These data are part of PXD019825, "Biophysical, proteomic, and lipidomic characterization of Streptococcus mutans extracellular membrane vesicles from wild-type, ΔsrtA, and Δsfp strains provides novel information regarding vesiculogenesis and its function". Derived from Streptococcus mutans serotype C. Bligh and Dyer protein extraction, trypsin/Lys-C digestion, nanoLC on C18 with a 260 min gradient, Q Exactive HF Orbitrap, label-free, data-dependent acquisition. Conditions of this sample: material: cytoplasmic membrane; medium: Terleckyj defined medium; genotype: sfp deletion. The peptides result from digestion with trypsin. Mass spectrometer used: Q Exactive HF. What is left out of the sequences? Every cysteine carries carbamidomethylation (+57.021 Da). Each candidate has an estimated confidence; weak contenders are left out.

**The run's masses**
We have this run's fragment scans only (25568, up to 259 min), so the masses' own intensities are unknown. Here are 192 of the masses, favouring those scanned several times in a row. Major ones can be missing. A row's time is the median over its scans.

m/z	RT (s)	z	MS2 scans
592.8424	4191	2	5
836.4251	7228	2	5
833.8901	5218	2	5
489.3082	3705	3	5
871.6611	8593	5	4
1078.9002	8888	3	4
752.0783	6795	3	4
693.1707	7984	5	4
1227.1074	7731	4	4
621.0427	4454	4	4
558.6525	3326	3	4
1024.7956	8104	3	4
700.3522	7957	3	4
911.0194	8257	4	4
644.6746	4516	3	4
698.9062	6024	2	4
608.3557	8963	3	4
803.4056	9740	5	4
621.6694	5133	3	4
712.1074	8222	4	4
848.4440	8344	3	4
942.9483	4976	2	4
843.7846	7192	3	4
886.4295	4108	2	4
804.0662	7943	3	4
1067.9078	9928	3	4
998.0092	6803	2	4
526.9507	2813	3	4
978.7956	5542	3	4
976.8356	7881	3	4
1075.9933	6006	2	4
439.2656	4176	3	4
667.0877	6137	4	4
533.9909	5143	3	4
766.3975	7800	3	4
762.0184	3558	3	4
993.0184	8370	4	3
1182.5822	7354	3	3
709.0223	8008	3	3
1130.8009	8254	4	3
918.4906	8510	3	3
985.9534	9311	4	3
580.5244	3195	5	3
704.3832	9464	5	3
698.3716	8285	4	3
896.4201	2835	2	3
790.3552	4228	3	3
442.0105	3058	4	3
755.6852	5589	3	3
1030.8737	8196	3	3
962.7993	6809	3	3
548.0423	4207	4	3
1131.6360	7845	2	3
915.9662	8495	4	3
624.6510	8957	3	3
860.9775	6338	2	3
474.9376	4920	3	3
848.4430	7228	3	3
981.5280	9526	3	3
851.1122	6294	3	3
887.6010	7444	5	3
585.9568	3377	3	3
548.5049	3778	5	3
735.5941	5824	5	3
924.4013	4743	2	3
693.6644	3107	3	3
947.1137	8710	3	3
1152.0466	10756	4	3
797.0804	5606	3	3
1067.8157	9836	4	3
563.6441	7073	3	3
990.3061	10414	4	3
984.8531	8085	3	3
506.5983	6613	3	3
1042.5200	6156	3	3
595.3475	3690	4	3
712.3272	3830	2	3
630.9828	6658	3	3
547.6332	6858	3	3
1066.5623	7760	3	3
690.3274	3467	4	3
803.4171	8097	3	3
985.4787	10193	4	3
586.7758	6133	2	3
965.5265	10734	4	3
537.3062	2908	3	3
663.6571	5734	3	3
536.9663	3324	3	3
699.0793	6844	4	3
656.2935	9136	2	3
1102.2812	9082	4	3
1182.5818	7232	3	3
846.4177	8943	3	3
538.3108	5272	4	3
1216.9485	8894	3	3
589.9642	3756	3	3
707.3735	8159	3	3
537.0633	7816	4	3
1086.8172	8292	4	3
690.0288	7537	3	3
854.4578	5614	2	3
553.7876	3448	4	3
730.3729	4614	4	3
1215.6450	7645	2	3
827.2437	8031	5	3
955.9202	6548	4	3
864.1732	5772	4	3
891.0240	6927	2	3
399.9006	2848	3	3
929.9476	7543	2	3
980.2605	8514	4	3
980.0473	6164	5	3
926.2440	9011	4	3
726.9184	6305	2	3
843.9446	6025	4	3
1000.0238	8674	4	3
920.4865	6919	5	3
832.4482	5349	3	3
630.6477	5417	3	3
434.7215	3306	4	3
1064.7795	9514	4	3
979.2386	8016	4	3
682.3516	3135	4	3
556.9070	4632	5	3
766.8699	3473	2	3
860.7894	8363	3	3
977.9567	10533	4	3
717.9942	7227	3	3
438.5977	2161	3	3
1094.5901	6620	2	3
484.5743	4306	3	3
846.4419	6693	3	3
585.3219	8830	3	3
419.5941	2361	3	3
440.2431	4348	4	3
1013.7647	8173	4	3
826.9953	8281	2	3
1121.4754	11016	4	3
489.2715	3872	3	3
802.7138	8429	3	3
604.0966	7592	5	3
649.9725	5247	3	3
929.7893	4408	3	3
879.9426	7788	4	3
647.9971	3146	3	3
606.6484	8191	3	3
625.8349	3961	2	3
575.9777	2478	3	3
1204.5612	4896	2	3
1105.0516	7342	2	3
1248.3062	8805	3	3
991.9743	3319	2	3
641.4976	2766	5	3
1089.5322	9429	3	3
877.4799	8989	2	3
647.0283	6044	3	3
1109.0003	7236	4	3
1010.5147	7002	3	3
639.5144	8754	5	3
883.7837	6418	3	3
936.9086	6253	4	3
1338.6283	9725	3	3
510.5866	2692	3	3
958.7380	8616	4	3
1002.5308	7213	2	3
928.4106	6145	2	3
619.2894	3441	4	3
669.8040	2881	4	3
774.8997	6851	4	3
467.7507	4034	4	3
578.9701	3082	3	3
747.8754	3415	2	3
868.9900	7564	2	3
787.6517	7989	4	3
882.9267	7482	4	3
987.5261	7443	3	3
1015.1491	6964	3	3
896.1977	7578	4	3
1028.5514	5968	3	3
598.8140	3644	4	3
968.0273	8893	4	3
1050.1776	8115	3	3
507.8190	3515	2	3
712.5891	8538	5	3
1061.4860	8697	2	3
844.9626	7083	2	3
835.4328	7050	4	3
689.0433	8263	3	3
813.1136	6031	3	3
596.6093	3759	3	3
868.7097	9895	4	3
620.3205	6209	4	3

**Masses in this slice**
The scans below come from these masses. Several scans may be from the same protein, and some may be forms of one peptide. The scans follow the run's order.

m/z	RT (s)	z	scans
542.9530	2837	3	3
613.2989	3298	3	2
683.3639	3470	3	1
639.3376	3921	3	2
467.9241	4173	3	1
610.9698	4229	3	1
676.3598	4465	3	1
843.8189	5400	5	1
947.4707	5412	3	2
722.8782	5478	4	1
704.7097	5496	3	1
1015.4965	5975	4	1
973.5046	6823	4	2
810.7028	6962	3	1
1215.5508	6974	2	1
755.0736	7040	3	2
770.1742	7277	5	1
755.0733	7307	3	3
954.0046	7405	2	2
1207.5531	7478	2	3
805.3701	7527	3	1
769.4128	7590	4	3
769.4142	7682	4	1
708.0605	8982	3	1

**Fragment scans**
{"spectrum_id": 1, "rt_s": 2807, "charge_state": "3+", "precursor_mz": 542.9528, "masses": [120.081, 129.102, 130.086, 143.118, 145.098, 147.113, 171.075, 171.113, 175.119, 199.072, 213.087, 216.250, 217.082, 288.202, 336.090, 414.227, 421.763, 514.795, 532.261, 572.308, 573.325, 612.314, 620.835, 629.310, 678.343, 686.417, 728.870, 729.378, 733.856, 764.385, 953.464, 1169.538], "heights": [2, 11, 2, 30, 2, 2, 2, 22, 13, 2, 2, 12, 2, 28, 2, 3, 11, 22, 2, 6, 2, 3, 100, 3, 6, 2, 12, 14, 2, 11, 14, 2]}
Assignments:
* 620.835 = y11++
* 143.118 = a2
* 288.202 = y2
* 514.795 = y9++
* 171.113 = b2
* 729.378 = y13++ M+1
* 175.119 = y1
* 728.870 = y13++
* 421.763 = y7++
* 764.385 = y14++
* 572.308 = y10++
* 678.343 = y12++
* 612.314 = y11-NH3++
* 686.417 = y6
* 213.087 = DP internal
* 199.072 = TD-H2O internal
* 217.082 = TD internal
Best match: VATDPDADRLGVEIR [0.99]
Source protein: Phosphoglucomutase (IGS65_002860, A0AAX1K4R5)

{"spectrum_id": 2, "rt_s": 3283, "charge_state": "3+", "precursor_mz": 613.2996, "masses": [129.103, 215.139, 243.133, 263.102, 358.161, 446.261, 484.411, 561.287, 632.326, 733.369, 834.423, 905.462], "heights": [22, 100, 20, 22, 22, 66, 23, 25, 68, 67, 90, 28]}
Assignments:
* 215.139 = a2
* 834.423 = y8
* 632.326 = y6
* 733.369 = y7
* 446.261 = y4
* 905.462 = y9
* 561.287 = y5
* 129.103 = y1-H2O
* 263.102 = DF internal
* 358.161 = b3
* 243.133 = b2
Best match: LEDFQAQTATTADGIEK [0.99]
Source protein: Phosphoglucomutase (IGS65_002860, A0AAX1K4R5)

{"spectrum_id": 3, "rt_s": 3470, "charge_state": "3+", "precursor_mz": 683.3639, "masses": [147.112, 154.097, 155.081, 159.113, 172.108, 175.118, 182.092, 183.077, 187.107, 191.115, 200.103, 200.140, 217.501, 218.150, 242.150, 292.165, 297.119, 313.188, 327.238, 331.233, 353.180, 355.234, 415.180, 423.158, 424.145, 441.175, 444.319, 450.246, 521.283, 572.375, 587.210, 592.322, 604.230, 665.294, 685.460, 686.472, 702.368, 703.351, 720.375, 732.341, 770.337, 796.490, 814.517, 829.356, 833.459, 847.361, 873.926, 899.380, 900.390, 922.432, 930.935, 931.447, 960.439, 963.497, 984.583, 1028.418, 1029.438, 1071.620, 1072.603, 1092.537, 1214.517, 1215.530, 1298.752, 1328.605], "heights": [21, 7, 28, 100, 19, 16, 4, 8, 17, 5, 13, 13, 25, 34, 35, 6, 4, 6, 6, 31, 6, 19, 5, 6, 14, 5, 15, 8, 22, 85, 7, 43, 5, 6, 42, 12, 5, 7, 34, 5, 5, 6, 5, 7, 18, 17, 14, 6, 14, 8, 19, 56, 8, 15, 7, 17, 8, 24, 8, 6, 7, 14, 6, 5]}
Assignments:
* 572.375 = y6
* 685.460 = y7
* 242.150 = IGA internal
* 218.150 = y2
* 331.233 = y3
* 1071.620 = y11
* 147.112 = y1
* 355.234 = IGAI internal
* 172.108 = a2
* 847.361 = b8-NH3
* 444.319 = y4
* 200.103 = b2
* 200.140 = y2-H2O
* 183.077 = b2-NH3
* 960.439 = b9-NH3
* 984.583 = y10
* 796.490 = y8-NH3
* 1298.752 = y13
* 604.230 = b6-H2O
* 441.175 = b5-H2O
* 297.119 = b3-H2O
* 182.092 = b2-H2O
Best match: QADGSYKNLSGNQIGAIIAK [0.99]
Source protein: Phosphoglucomutase (IGS65_002860, A0AAX1K4R5)

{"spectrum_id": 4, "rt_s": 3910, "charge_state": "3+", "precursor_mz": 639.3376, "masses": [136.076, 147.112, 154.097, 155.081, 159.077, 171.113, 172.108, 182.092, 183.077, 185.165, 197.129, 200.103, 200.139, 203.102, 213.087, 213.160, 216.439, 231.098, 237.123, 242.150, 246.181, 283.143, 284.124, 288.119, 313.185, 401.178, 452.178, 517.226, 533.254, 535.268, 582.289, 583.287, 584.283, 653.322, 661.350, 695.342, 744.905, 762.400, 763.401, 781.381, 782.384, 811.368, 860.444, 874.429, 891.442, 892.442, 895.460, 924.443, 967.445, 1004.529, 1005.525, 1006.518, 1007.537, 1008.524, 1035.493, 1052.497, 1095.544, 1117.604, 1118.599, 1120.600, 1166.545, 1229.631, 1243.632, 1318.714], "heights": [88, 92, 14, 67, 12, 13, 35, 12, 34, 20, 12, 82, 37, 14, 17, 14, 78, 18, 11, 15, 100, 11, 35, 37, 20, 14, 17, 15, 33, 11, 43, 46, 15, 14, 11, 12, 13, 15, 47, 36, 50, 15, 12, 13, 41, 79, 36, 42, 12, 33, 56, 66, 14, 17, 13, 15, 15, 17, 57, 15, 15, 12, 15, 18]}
Assignments:
* 246.181 = y2
* 147.112 = y1
* 200.103 = b2
* 582.289 = b6-H2O
* 891.442 = y8
* 288.119 = TEG internal
* 781.381 = b8-H2O
* 895.460 = b9-NH3
* 172.108 = a2
* 284.124 = b3-NH3
* 183.077 = b2-NH3
* 533.254 = y5
* 1004.529 = y9
* 313.185 = LAQ internal
* 1008.524 = b10-NH3
* 1117.604 = y10
* 242.150 = GLA internal
* 762.400 = y7
* 1007.537 = b10-H2O
* 653.322 = b7-H2O
* 182.092 = b2-H2O
* 661.350 = y6
* 283.143 = b3-H2O
Best match: QATEGLAQLIETKGDDVK [0.99]
Source protein: Phosphoglucomutase (IGS65_002860, A0AAX1K4R5)

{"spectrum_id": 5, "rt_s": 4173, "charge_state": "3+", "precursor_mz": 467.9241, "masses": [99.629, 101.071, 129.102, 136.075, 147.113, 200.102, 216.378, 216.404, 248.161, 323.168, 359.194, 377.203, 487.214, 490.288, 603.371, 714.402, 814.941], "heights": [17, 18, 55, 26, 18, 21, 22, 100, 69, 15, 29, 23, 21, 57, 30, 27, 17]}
Compared with scan 4, this peptide measures about 514.24 Da lighter. The peaks in common include that scan's b2 and y1. Shifted by that mass: that scan's y7 to 248.161 (y2 here), y8 to 377.203 (y3 here), y9 to 490.288 (y4 here), y10 to 603.371 (y5 here).
Assignments:
* 248.161 = y2
* 490.288 = y4
* 129.102 = y1-H2O
* 603.371 = y5
* 359.194 = y3-H2O
* 714.402 = y6-NH3
* 377.203 = y3
* 200.102 = b2
* 487.214 = b5
* 101.071 = a1
* 147.113 = y1
Best match: QATEGLAQLIETK [0.99]
Source protein: Phosphoglucomutase (IGS65_002860, A0AAX1K4R5)

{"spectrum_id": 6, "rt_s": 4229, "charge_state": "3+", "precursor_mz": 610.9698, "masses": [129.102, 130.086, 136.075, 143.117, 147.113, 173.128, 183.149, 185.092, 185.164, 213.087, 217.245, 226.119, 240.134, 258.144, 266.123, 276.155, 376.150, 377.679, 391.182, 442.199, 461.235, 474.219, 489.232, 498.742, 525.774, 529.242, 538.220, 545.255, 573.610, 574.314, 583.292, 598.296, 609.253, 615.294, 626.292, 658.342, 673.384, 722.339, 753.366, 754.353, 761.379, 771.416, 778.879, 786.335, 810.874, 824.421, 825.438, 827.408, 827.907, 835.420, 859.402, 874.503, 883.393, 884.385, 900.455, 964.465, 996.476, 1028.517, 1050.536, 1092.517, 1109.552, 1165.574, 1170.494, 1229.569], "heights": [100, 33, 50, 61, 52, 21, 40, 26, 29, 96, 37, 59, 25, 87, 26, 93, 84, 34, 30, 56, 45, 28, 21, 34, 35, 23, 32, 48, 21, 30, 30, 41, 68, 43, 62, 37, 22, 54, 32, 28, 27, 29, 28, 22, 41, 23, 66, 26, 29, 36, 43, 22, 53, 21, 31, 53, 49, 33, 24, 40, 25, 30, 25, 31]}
Assignments:
* 129.102 = y1-H2O
* 276.155 = y2
* 258.144 = y2-H2O
* 376.150 = PDY internal
* 609.253 = y5
* 626.292 = PDYLH internal
* 722.339 = y6
* 964.465 = y8
* 147.113 = y1
* 136.075 = imm Y
* 996.476 = b8
* 545.255 = y5-CH4SO
* 461.235 = a4
* 859.402 = y14++
* 615.294 = y10++
* 810.874 = y13++
* 1092.517 = y9
* 183.149 = a2
* 658.342 = y6-CH4SO
* 835.420 = y7
* 498.742 = b8++
* 130.086 = y1-NH3
* 1028.517 = y9-CH4SO
* 753.366 = y12++
* 538.220 = y4
* 1229.569 = y10
* 391.182 = y3
* 583.292 = y10-CH4SO++
* 827.907 = y14-CH4SO++ M+1
* 474.219 = y8-NH3++
* 754.353 = PDYLHQ internal
* 778.879 = y13-CH4SO++
* 827.408 = y14-CH4SO++
* 1109.552 = b9
* 529.242 = DYLH internal
* 489.232 = b4
Best match: LPDYLHQELLAM(+15.99)DEK [0.99]
Source protein: Phosphoglucomutase (IGS65_002860, A0AAX1K4R5)

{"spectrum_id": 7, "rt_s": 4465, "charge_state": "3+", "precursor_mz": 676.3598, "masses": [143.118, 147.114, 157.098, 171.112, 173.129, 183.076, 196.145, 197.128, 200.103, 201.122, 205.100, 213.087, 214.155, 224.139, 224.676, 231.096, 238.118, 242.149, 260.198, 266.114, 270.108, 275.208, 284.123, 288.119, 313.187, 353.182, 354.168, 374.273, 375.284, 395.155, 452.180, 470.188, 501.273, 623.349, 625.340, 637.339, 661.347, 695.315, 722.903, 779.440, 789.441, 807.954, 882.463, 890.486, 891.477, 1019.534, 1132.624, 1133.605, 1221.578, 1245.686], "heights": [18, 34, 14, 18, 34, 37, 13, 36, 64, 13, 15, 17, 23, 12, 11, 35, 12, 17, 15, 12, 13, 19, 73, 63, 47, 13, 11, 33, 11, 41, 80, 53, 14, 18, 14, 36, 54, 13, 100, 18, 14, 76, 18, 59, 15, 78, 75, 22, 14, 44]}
Assignments:
* 722.903 = y13++
* 452.180 = b5-H2O
* 1019.534 = y9
* 807.954 = y15++
* 1132.624 = y10
* 284.123 = b3
* 200.103 = AQ internal
* 288.119 = TEG internal
* 890.486 = y8
* 661.347 = y6
* 470.188 = b5
* 313.187 = LAQ internal
* 1245.686 = y11
* 395.155 = b4-H2O
* 183.076 = b2
* 231.096 = TE internal
* 147.114 = y1
* 374.273 = y3
* 214.155 = QL-CO internal
* 275.208 = y2
* 623.349 = y11++
* 171.112 = GL internal
* 143.118 = GL-CO internal
* 779.440 = y14++
* 213.087 = TE-H2O internal
* 242.149 = QL internal
* 501.273 = y9-H2O++
* 789.441 = y7
* 1221.578 = b12-NH3
* 270.108 = TEG-H2O internal
* 266.114 = b3-H2O
Best match: (-17.03)-QATEGLAQLIETKGDDVKK [0.99]
Source protein: Phosphoglucomutase (IGS65_002860, A0AAX1K4R5)

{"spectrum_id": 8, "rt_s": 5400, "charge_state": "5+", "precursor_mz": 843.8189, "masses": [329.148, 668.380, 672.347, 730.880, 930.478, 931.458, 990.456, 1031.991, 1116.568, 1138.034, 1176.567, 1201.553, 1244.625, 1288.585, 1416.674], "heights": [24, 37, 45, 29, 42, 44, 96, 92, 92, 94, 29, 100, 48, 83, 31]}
Assignments:
* 1201.553 = y10
* 990.456 = y8
* 1138.034 = y20++
* 1031.991 = y18++
* 1116.568 = b11
* 1288.585 = y11
* 1244.625 = b12
* 672.347 = b13++
* 930.478 = b9
* 668.380 = b7
* 1416.674 = y12
Best match: RALAQAGFDSVQVVEAQAVPDPDFSTVKSPNPENQEAFR [0.90]
Source protein: Phosphoglucomutase (IGS65_002860, A0AAX1K4R5)

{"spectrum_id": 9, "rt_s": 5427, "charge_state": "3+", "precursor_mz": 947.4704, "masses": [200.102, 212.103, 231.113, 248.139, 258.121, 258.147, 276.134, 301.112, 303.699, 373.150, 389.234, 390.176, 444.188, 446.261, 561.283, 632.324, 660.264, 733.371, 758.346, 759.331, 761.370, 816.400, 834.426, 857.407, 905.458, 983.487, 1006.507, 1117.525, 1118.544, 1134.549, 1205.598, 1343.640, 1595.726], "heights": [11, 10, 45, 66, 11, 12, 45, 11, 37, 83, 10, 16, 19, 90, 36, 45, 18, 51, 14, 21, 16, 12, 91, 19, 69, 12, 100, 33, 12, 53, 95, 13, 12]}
Relative to scan 2, the neutral mass is about 1002.51 Da heavier. Shared peaks include scan 2's y4, y5, y6, y7, y8 and y9.
Assignments:
* 1006.507 = y10
* 1205.598 = y12
* 834.426 = y8
* 446.261 = y4
* 373.150 = b3-NH3
* 905.458 = y9
* 248.139 = a2
* 1134.549 = y11
* 733.371 = y7
* 276.134 = b2
* 632.324 = y6
* 561.283 = y5
* 1117.525 = y11-NH3
* 759.331 = b7-NH3
* 444.188 = b4-NH3
* 857.407 = b8-H2O
* 660.264 = b6-NH3
* 390.176 = b3
* 758.346 = b7-H2O
* 1343.640 = b12-NH3
* 1595.726 = y15
* 983.487 = y18++
* 816.400 = y8-H2O
* 258.147 = y2-H2O
* 258.121 = b2-H2O
* 200.102 = QA internal
* 389.234 = y3
Best match: QFNATDVVKLEDFQAQTATTADGIEK [0.99]
Source protein: Phosphoglucomutase (IGS65_002860, A0AAX1K4R5)

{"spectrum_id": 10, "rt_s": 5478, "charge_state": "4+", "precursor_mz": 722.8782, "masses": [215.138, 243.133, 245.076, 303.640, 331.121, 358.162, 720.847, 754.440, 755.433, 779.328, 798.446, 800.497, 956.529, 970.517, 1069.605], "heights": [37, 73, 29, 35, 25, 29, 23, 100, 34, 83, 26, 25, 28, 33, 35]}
Assignments:
* 754.440 = y7
* 243.133 = b2
* 215.138 = a2
* 1069.605 = y10
* 245.076 = ED internal
* 358.162 = b3
* 956.529 = y9
Best match: LEDFQAQTATTADGIEKLTTPPSNVLK [0.60]
Source protein: Phosphoglucomutase (IGS65_002860, A0AAX1K4R5), if the peptide is right

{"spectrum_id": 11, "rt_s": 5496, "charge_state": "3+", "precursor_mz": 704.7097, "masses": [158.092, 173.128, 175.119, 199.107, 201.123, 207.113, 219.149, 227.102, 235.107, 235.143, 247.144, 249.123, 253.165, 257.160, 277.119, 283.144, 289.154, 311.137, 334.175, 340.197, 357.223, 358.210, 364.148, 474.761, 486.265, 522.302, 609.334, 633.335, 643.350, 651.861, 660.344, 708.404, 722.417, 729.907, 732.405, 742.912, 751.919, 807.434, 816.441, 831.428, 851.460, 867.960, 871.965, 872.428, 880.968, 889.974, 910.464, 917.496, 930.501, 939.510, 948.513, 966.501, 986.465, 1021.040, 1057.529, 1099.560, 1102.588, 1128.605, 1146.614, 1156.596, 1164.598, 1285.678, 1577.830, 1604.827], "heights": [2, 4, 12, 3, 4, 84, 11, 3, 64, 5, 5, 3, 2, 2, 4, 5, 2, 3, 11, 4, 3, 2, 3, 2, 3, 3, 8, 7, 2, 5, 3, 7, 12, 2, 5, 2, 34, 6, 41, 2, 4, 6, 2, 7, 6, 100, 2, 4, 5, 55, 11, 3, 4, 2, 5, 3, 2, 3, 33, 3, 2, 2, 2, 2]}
Assignments:
* 889.974 = y15++
* 207.113 = a2
* 235.107 = b2
* 939.510 = y16++
* 816.441 = y14++
* 751.919 = y13++
* 1146.614 = y10
* 722.417 = y6
* 175.119 = y1
* 334.175 = b3
* 219.149 = VF-CO internal
* 948.513 = y8
* 609.334 = y5
* 708.404 = y12++
* 807.434 = y14-H2O++
* 880.968 = y15-H2O++
* 930.501 = y8-H2O
* 651.861 = y11++
* 247.144 = VF internal
* 277.119 = FE internal
* 851.460 = y7
* 201.123 = SL internal
* 173.128 = SL-CO internal
* 522.302 = y4
* 1128.605 = y10-H2O
* 364.148 = FES internal
* 227.102 = PE internal
* 199.107 = PT internal
* 249.123 = FT internal
* 357.223 = y3-H2O
* 486.265 = ESLR internal
* 966.501 = b8
* 1285.678 = y11-NH3
* 257.160 = y2-NH3
* 1021.040 = y17++
* 474.761 = y8++
* 1164.598 = b10
* 358.210 = y3-NH3
* 742.912 = y13-H2O++
* 643.350 = y11-NH3++
* 158.092 = y1-NH3
Best match: AYVFESLRPTPELSFTVR [0.99]
Source protein: Phosphoglucomutase (IGS65_002860, A0AAX1K4R5)

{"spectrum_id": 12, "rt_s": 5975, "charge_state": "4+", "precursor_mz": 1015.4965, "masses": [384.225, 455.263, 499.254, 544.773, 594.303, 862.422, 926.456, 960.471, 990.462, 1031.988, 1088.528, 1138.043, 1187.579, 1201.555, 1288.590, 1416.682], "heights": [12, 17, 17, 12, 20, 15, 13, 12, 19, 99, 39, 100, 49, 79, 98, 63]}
Against scan 8, this peptide measures about 156.10 Da lighter. Shared peaks include that scan's y8, y10, y11, y12, y18++ and y20++. Moved by the same mass: that scan's b11 to 960.471 (b10 here), b12 to 1088.528 (b11 here).
Assignments:
* 1138.043 = y20++
* 1031.988 = y18++
* 1288.590 = y11
* 1201.555 = y10
* 1416.682 = y12
* 1187.579 = y21++
* 1088.528 = b11
* 990.462 = y8
* 455.263 = b5
* 960.471 = b10
* 384.225 = b4
Best match: ALAQAGFDSVQVVEAQAVPDPDFSTVKSPNPENQEAFR [0.90]
Source protein: Phosphoglucomutase (IGS65_002860, A0AAX1K4R5)

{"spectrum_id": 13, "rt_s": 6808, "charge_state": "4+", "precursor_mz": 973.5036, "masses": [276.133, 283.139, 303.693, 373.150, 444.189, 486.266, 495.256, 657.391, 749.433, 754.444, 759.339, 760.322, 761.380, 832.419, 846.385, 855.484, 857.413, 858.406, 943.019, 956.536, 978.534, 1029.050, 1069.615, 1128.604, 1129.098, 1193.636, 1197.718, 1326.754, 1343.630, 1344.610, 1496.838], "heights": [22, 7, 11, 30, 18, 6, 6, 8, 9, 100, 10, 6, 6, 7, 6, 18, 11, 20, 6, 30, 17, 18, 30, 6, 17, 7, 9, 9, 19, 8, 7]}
Assignments:
* 754.444 = y7
* 1069.615 = y10
* 373.150 = b3-NH3
* 956.536 = y9
* 276.133 = b2
* 858.406 = b8-NH3
* 1343.630 = b12-NH3
* 444.189 = b4-NH3
* 1029.050 = y20++
* 855.484 = y8
* 978.534 = y19++
* 1129.098 = y22++ M+1
* 857.413 = b8-H2O
* 1197.718 = y11
* 1326.754 = y12
* 657.391 = y6
* 1128.604 = y22++
* 943.019 = y18++
* 495.256 = PPSNV internal
Best match: QFNATDVVKLEDFQAQTATTADGIEKLTTPPSNVLK [0.90]
Source protein: Phosphoglucomutase (IGS65_002860, A0AAX1K4R5)

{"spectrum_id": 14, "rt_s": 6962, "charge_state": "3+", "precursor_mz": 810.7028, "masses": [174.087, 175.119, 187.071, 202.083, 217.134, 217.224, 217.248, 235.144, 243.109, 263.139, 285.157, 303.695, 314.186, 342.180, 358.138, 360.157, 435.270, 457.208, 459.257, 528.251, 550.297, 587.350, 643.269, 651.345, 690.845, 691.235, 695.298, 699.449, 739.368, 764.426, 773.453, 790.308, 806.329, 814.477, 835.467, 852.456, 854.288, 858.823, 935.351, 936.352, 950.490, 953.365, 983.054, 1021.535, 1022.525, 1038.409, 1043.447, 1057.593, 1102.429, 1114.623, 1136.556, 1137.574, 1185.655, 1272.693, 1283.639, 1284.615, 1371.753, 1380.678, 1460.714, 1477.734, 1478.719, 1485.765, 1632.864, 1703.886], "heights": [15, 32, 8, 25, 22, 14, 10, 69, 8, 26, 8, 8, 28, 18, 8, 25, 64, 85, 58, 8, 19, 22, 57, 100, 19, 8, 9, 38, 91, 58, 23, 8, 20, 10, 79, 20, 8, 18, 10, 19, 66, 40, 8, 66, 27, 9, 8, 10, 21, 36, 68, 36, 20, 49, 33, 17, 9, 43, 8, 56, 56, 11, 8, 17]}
Assignments:
* 651.345 = y5
* 739.368 = y13++
* 457.208 = PPFD internal
* 835.467 = y7
* 235.144 = a2
* 1136.556 = y10
* 950.490 = y8
* 1021.535 = y9
* 435.270 = y3
* 764.426 = y6
* 643.269 = PPFDAD internal
* 1477.734 = y13
* 1380.678 = y12
* 953.365 = b9
* 1283.639 = y11
* 175.119 = y1
* 263.139 = b2
* 360.157 = PFD internal
* 806.329 = b8
* 550.297 = y4
* 690.845 = y12++
* 342.180 = PPF internal
* 935.351 = b9-H2O
* 187.071 = GE internal
* 1460.714 = y13-NH3
* 358.138 = DGGQ internal
* 243.109 = GGQ internal
Best match: VYGEDGGQM(+15.99)PPFDADALTDFIR [0.99]
Source protein: Phosphoglucomutase (IGS65_002860, A0AAX1K4R5)

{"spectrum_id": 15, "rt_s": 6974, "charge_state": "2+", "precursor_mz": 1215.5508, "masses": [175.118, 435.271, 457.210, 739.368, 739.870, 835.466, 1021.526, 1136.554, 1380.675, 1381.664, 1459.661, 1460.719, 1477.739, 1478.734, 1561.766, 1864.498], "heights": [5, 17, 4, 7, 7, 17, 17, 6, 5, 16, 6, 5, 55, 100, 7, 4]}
The same neutral mass as scan 14, at another charge and at about the same time. Recurring here: scan 14's y1, y3, y7, y9, y10, y12, y13 and y13++.
Assignments:
* 1477.739 = y13
* 435.271 = y3
* 1021.526 = y9
* 835.466 = y7
* 739.870 = y13++ M+1
* 739.368 = y13++
* 1136.554 = y10
* 1380.675 = y12
* 175.118 = y1
* 457.210 = PPFD internal
Best match: VYGEDGGQM(+15.99)PPFDADALTDFIR [0.90]
Source protein: Phosphoglucomutase (IGS65_002860, A0AAX1K4R5)

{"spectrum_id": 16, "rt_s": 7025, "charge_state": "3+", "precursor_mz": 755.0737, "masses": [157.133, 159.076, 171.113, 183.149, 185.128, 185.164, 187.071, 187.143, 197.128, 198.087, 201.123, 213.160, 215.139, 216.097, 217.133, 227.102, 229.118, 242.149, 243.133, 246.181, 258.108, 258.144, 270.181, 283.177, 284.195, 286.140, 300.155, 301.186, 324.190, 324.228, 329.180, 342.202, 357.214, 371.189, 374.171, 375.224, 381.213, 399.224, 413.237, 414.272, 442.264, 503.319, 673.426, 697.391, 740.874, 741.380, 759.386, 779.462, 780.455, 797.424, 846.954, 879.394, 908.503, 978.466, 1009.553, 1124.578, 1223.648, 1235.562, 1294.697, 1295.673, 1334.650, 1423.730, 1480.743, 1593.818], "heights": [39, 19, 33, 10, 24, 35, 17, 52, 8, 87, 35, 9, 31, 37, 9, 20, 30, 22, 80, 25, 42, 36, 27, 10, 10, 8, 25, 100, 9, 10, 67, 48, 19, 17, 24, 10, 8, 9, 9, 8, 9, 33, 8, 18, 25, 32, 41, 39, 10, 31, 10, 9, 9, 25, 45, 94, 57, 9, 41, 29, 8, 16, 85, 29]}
Assignments: no ion series assigned
Best match: no reliable match

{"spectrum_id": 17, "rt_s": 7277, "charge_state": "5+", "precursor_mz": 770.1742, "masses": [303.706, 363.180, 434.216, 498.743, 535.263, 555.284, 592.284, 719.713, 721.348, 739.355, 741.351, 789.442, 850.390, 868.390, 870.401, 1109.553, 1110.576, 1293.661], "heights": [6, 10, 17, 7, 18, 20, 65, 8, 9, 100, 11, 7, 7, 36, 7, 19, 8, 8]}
Assignments:
* 739.355 = y7
* 592.284 = y6
* 868.390 = y8
* 555.284 = b9++
* 1109.553 = b9
* 535.263 = y5
* 434.216 = y4
* 363.180 = y3
* 721.348 = y7-H2O
* 1293.661 = b11
* 498.743 = b8++
* 850.390 = y8-H2O
Best match: LPDYLHQELLAMDEKTKEDAFYTNLEFGTAGMR [0.90]
Source protein: Phosphoglucomutase (IGS65_002860, A0AAX1K4R5)

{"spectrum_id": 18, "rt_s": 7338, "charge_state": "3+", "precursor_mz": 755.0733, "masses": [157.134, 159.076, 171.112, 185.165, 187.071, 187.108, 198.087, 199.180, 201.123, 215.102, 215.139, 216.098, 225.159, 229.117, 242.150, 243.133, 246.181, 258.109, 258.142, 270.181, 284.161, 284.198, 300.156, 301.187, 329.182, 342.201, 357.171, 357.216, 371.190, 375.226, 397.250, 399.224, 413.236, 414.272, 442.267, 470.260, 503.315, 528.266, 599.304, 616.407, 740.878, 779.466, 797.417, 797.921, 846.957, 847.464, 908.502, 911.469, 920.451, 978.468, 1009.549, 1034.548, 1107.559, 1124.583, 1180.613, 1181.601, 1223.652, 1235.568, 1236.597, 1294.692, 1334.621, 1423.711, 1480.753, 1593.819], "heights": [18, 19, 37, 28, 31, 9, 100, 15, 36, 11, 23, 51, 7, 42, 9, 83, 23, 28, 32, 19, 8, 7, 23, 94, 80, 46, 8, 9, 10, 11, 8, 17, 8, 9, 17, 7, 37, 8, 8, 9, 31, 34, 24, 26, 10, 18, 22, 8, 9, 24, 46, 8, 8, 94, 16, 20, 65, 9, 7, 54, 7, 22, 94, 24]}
Assignments: no ion series assigned
Best match: no peptide assigned

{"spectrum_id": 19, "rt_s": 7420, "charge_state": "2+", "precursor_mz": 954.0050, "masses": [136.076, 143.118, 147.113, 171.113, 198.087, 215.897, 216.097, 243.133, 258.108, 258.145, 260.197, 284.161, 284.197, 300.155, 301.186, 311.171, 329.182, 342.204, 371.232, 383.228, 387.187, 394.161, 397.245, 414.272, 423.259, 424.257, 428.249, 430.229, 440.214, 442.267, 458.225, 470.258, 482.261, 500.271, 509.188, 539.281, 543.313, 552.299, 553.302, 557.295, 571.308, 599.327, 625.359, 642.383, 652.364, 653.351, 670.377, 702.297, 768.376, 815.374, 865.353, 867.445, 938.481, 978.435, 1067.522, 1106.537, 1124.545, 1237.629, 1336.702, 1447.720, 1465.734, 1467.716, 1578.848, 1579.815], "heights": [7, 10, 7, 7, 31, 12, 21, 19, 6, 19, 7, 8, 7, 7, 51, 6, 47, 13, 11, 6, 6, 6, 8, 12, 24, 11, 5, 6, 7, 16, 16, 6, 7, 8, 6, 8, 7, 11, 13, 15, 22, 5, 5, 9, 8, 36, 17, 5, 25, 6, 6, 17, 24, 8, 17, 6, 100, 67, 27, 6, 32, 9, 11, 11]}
Assignments: no ion series assigned
Best match: no reliable match

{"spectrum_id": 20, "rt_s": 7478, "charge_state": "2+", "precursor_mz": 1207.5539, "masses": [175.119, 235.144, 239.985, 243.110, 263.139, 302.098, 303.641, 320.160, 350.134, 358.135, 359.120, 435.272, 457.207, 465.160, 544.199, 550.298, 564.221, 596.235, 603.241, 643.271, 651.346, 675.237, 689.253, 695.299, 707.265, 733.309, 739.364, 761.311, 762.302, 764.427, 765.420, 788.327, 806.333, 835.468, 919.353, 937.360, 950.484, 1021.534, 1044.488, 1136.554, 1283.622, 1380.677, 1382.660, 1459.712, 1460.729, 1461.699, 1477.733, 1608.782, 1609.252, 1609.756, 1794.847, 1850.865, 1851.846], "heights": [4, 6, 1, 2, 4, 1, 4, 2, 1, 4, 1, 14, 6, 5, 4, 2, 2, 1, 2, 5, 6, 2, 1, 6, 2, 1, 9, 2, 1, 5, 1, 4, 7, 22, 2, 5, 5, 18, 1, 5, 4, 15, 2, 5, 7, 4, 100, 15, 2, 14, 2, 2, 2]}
Compared with scan 14, the neutral mass is about 15.99 Da lighter. Shared peaks include scan 14's y7, y8, y9, y10, y11, y12, y13 and y13++. Shifted by that mass: scan 14's b9 to 937.360.
Assignments:
* 1477.733 = y13
* 835.468 = y7
* 1021.534 = y9
* 1608.782 = y14
* 1380.677 = y12
* 435.272 = y3
* 739.364 = y13++
* 1460.729 = y13-NH3
* 806.333 = b8
* 457.207 = PPFD internal
* 651.346 = y5
* 235.144 = a2
* 1136.554 = y10
* 1459.712 = y13-H2O
* 465.160 = YGED internal
* 950.484 = y8
* 643.271 = PPFDAD internal
* 764.427 = y6
* 937.360 = b9
* 263.139 = b2
* 175.119 = y1
* 358.135 = DGGQ internal
* 1283.622 = y11
* 788.327 = b8-H2O
* 243.110 = GGQ internal
* 564.221 = b5
* 603.241 = b6-H2O
* 550.298 = y4
* 919.353 = b9-H2O
* 1850.865 = y17
* 320.160 = b3
* 350.134 = YGE internal
* 302.098 = GED internal
* 359.120 = GEDG internal
Best match: VYGEDGGQMPPFDADALTDFIR [0.99]
Source protein: Phosphoglucomutase (IGS65_002860, A0AAX1K4R5)

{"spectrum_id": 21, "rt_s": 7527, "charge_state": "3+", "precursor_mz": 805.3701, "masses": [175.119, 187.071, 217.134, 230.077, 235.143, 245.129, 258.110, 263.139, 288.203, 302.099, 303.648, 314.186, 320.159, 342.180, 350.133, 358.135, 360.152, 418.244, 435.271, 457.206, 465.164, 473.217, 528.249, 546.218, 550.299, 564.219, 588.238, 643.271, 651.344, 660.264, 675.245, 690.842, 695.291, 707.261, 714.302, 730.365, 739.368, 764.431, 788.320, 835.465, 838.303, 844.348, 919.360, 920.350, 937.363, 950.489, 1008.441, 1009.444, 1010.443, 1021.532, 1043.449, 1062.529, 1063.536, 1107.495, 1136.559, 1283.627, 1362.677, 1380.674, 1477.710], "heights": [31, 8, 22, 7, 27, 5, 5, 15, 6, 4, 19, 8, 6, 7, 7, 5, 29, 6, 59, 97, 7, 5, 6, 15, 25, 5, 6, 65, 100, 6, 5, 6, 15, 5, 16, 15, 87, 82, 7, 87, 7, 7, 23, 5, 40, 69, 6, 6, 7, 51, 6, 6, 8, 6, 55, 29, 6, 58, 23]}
The same neutral mass as scan 20, at another charge. Recurring here: scan 20's y7, y8, y9, y10, y11, y12, y13 and y13++.
Assignments:
* 651.344 = y5
* 457.206 = PPFD internal
* 739.368 = y13++
* 835.465 = y7
* 764.431 = y6
* 950.489 = y8
* 643.271 = PPFDAD internal
* 435.271 = y3
* 1380.674 = y12
* 1136.559 = y10
* 1021.532 = y9
* 937.363 = b9
* 175.119 = y1
* 1283.627 = y11
* 360.152 = PFD internal
* 235.143 = a2
* 550.299 = y4
* 919.360 = b9-H2O
* 1477.710 = y13
* 546.218 = b5-H2O
* 730.365 = y13-H2O++
* 263.139 = b2
* 187.071 = GE internal
* 788.320 = b8-H2O
* 342.180 = PPF internal
* 230.077 = DGG internal
* 465.164 = YGED internal
* 350.133 = YGE internal
* 660.264 = b7-H2O
* 1362.677 = y12-H2O
* 690.842 = y12++
* 418.244 = y7++
* 288.203 = y2
* 320.159 = b3
* 358.135 = DGGQ internal
* 920.350 = b9-NH3
* 258.110 = ADA internal
* 245.129 = b2-H2O
* 302.099 = GED internal
Best match: VYGEDGGQMPPFDADALTDFIR [0.99]
Source protein: Phosphoglucomutase (IGS65_002860, A0AAX1K4R5)

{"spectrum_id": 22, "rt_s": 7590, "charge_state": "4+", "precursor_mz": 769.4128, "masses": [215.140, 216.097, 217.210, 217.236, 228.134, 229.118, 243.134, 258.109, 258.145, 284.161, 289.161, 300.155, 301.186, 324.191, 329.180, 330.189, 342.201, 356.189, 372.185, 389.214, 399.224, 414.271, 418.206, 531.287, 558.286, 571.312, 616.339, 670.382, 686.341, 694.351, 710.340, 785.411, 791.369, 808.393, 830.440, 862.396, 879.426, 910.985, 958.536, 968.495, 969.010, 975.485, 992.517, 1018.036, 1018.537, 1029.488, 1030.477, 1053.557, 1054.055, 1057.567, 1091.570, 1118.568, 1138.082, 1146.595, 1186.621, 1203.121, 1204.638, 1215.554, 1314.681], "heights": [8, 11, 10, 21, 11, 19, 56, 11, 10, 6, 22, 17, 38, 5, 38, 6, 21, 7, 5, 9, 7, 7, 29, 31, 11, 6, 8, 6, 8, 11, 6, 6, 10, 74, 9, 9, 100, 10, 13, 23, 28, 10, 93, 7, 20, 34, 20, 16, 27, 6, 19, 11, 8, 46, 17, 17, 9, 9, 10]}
Assignments: no ion series assigned
Best match: none found

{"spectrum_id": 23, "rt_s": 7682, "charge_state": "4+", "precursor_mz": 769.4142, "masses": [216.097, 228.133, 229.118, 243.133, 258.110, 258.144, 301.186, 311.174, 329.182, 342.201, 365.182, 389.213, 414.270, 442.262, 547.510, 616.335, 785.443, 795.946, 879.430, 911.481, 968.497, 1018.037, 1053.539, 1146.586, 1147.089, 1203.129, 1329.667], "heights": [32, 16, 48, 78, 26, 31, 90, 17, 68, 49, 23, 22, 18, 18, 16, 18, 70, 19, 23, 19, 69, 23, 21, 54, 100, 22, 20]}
Assignments: no ion series assigned
Best match: unidentified

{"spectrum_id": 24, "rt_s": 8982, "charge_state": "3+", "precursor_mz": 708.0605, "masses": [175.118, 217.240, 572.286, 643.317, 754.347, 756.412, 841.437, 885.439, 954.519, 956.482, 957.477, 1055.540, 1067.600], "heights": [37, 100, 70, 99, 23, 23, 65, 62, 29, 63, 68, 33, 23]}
Assignments:
* 643.317 = y5
* 572.286 = y4
* 957.477 = y8 M+1
* 841.437 = b8
* 956.482 = y8
* 885.439 = y7
* 175.118 = y1
* 1055.540 = y9
* 954.519 = b9
* 756.412 = y6
* 1067.600 = b10
Best match: DKDAIQAVLIVAEIAAYYR [0.90]
Source protein: Phosphoglucomutase (IGS65_002860, A0AAX1K4R5)

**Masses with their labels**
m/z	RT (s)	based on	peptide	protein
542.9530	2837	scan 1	VATDPDADRLGVEIR	Phosphoglucomutase (A0AAX1K4R5)
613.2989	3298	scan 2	LEDFQAQTATTADGIEK	Phosphoglucomutase (A0AAX1K4R5)
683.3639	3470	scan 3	QADGSYKNLSGNQIGAIIAK	Phosphoglucomutase (A0AAX1K4R5)
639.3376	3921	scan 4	QATEGLAQLIETKGDDVK	Phosphoglucomutase (A0AAX1K4R5)
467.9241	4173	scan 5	QATEGLAQLIETK	Phosphoglucomutase (A0AAX1K4R5)
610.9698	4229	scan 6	LPDYLHQELLAM(+15.99)DEK	Phosphoglucomutase (A0AAX1K4R5)
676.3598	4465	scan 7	(-17.03)-QATEGLAQLIETKGDDVKK	Phosphoglucomutase (A0AAX1K4R5)
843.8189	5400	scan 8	RALAQAGFDSVQVVEAQAVPDPDFSTVKSPNPENQEAFR	Phosphoglucomutase (A0AAX1K4R5)
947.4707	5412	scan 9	QFNATDVVKLEDFQAQTATTADGIEK	Phosphoglucomutase (A0AAX1K4R5)
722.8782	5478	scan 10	LEDFQAQTATTADGIEKLTTPPSNVLK (uncertain)	Phosphoglucomutase (A0AAX1K4R5), if the peptide is right
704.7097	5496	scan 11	AYVFESLRPTPELSFTVR	Phosphoglucomutase (A0AAX1K4R5)
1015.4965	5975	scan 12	ALAQAGFDSVQVVEAQAVPDPDFSTVKSPNPENQEAFR	Phosphoglucomutase (A0AAX1K4R5)
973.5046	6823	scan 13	QFNATDVVKLEDFQAQTATTADGIEKLTTPPSNVLK	Phosphoglucomutase (A0AAX1K4R5)
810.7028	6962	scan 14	VYGEDGGQM(+15.99)PPFDADALTDFIR	Phosphoglucomutase (A0AAX1K4R5)
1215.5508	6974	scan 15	VYGEDGGQM(+15.99)PPFDADALTDFIR	Phosphoglucomutase (A0AAX1K4R5)
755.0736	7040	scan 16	no label	-
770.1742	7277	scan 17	LPDYLHQELLAMDEKTKEDAFYTNLEFGTAGMR	Phosphoglucomutase (A0AAX1K4R5)
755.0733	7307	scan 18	no label	-
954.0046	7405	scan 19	no label	-
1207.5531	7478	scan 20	VYGEDGGQMPPFDADALTDFIR	Phosphoglucomutase (A0AAX1K4R5)
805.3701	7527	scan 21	VYGEDGGQMPPFDADALTDFIR	Phosphoglucomutase (A0AAX1K4R5)
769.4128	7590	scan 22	no label	-
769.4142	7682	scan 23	no label	-
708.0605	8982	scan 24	DKDAIQAVLIVAEIAAYYR	Phosphoglucomutase (A0AAX1K4R5)

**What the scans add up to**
- Scans 1, 2, 3, 4, 5, 6, 7, 8, 9, 11, 12, 13, 14, 15, 17, 20, 21 and 24: 15 peptides of Phosphoglucomutase (IGS65_002860, A0AAX1K4R5). These scans cover residues 16-48, 65-83, 114-131, 155-176, 247-285, 300-334, 416-434 and 486-521 of its 571 residues. Scan 10 may belong here too.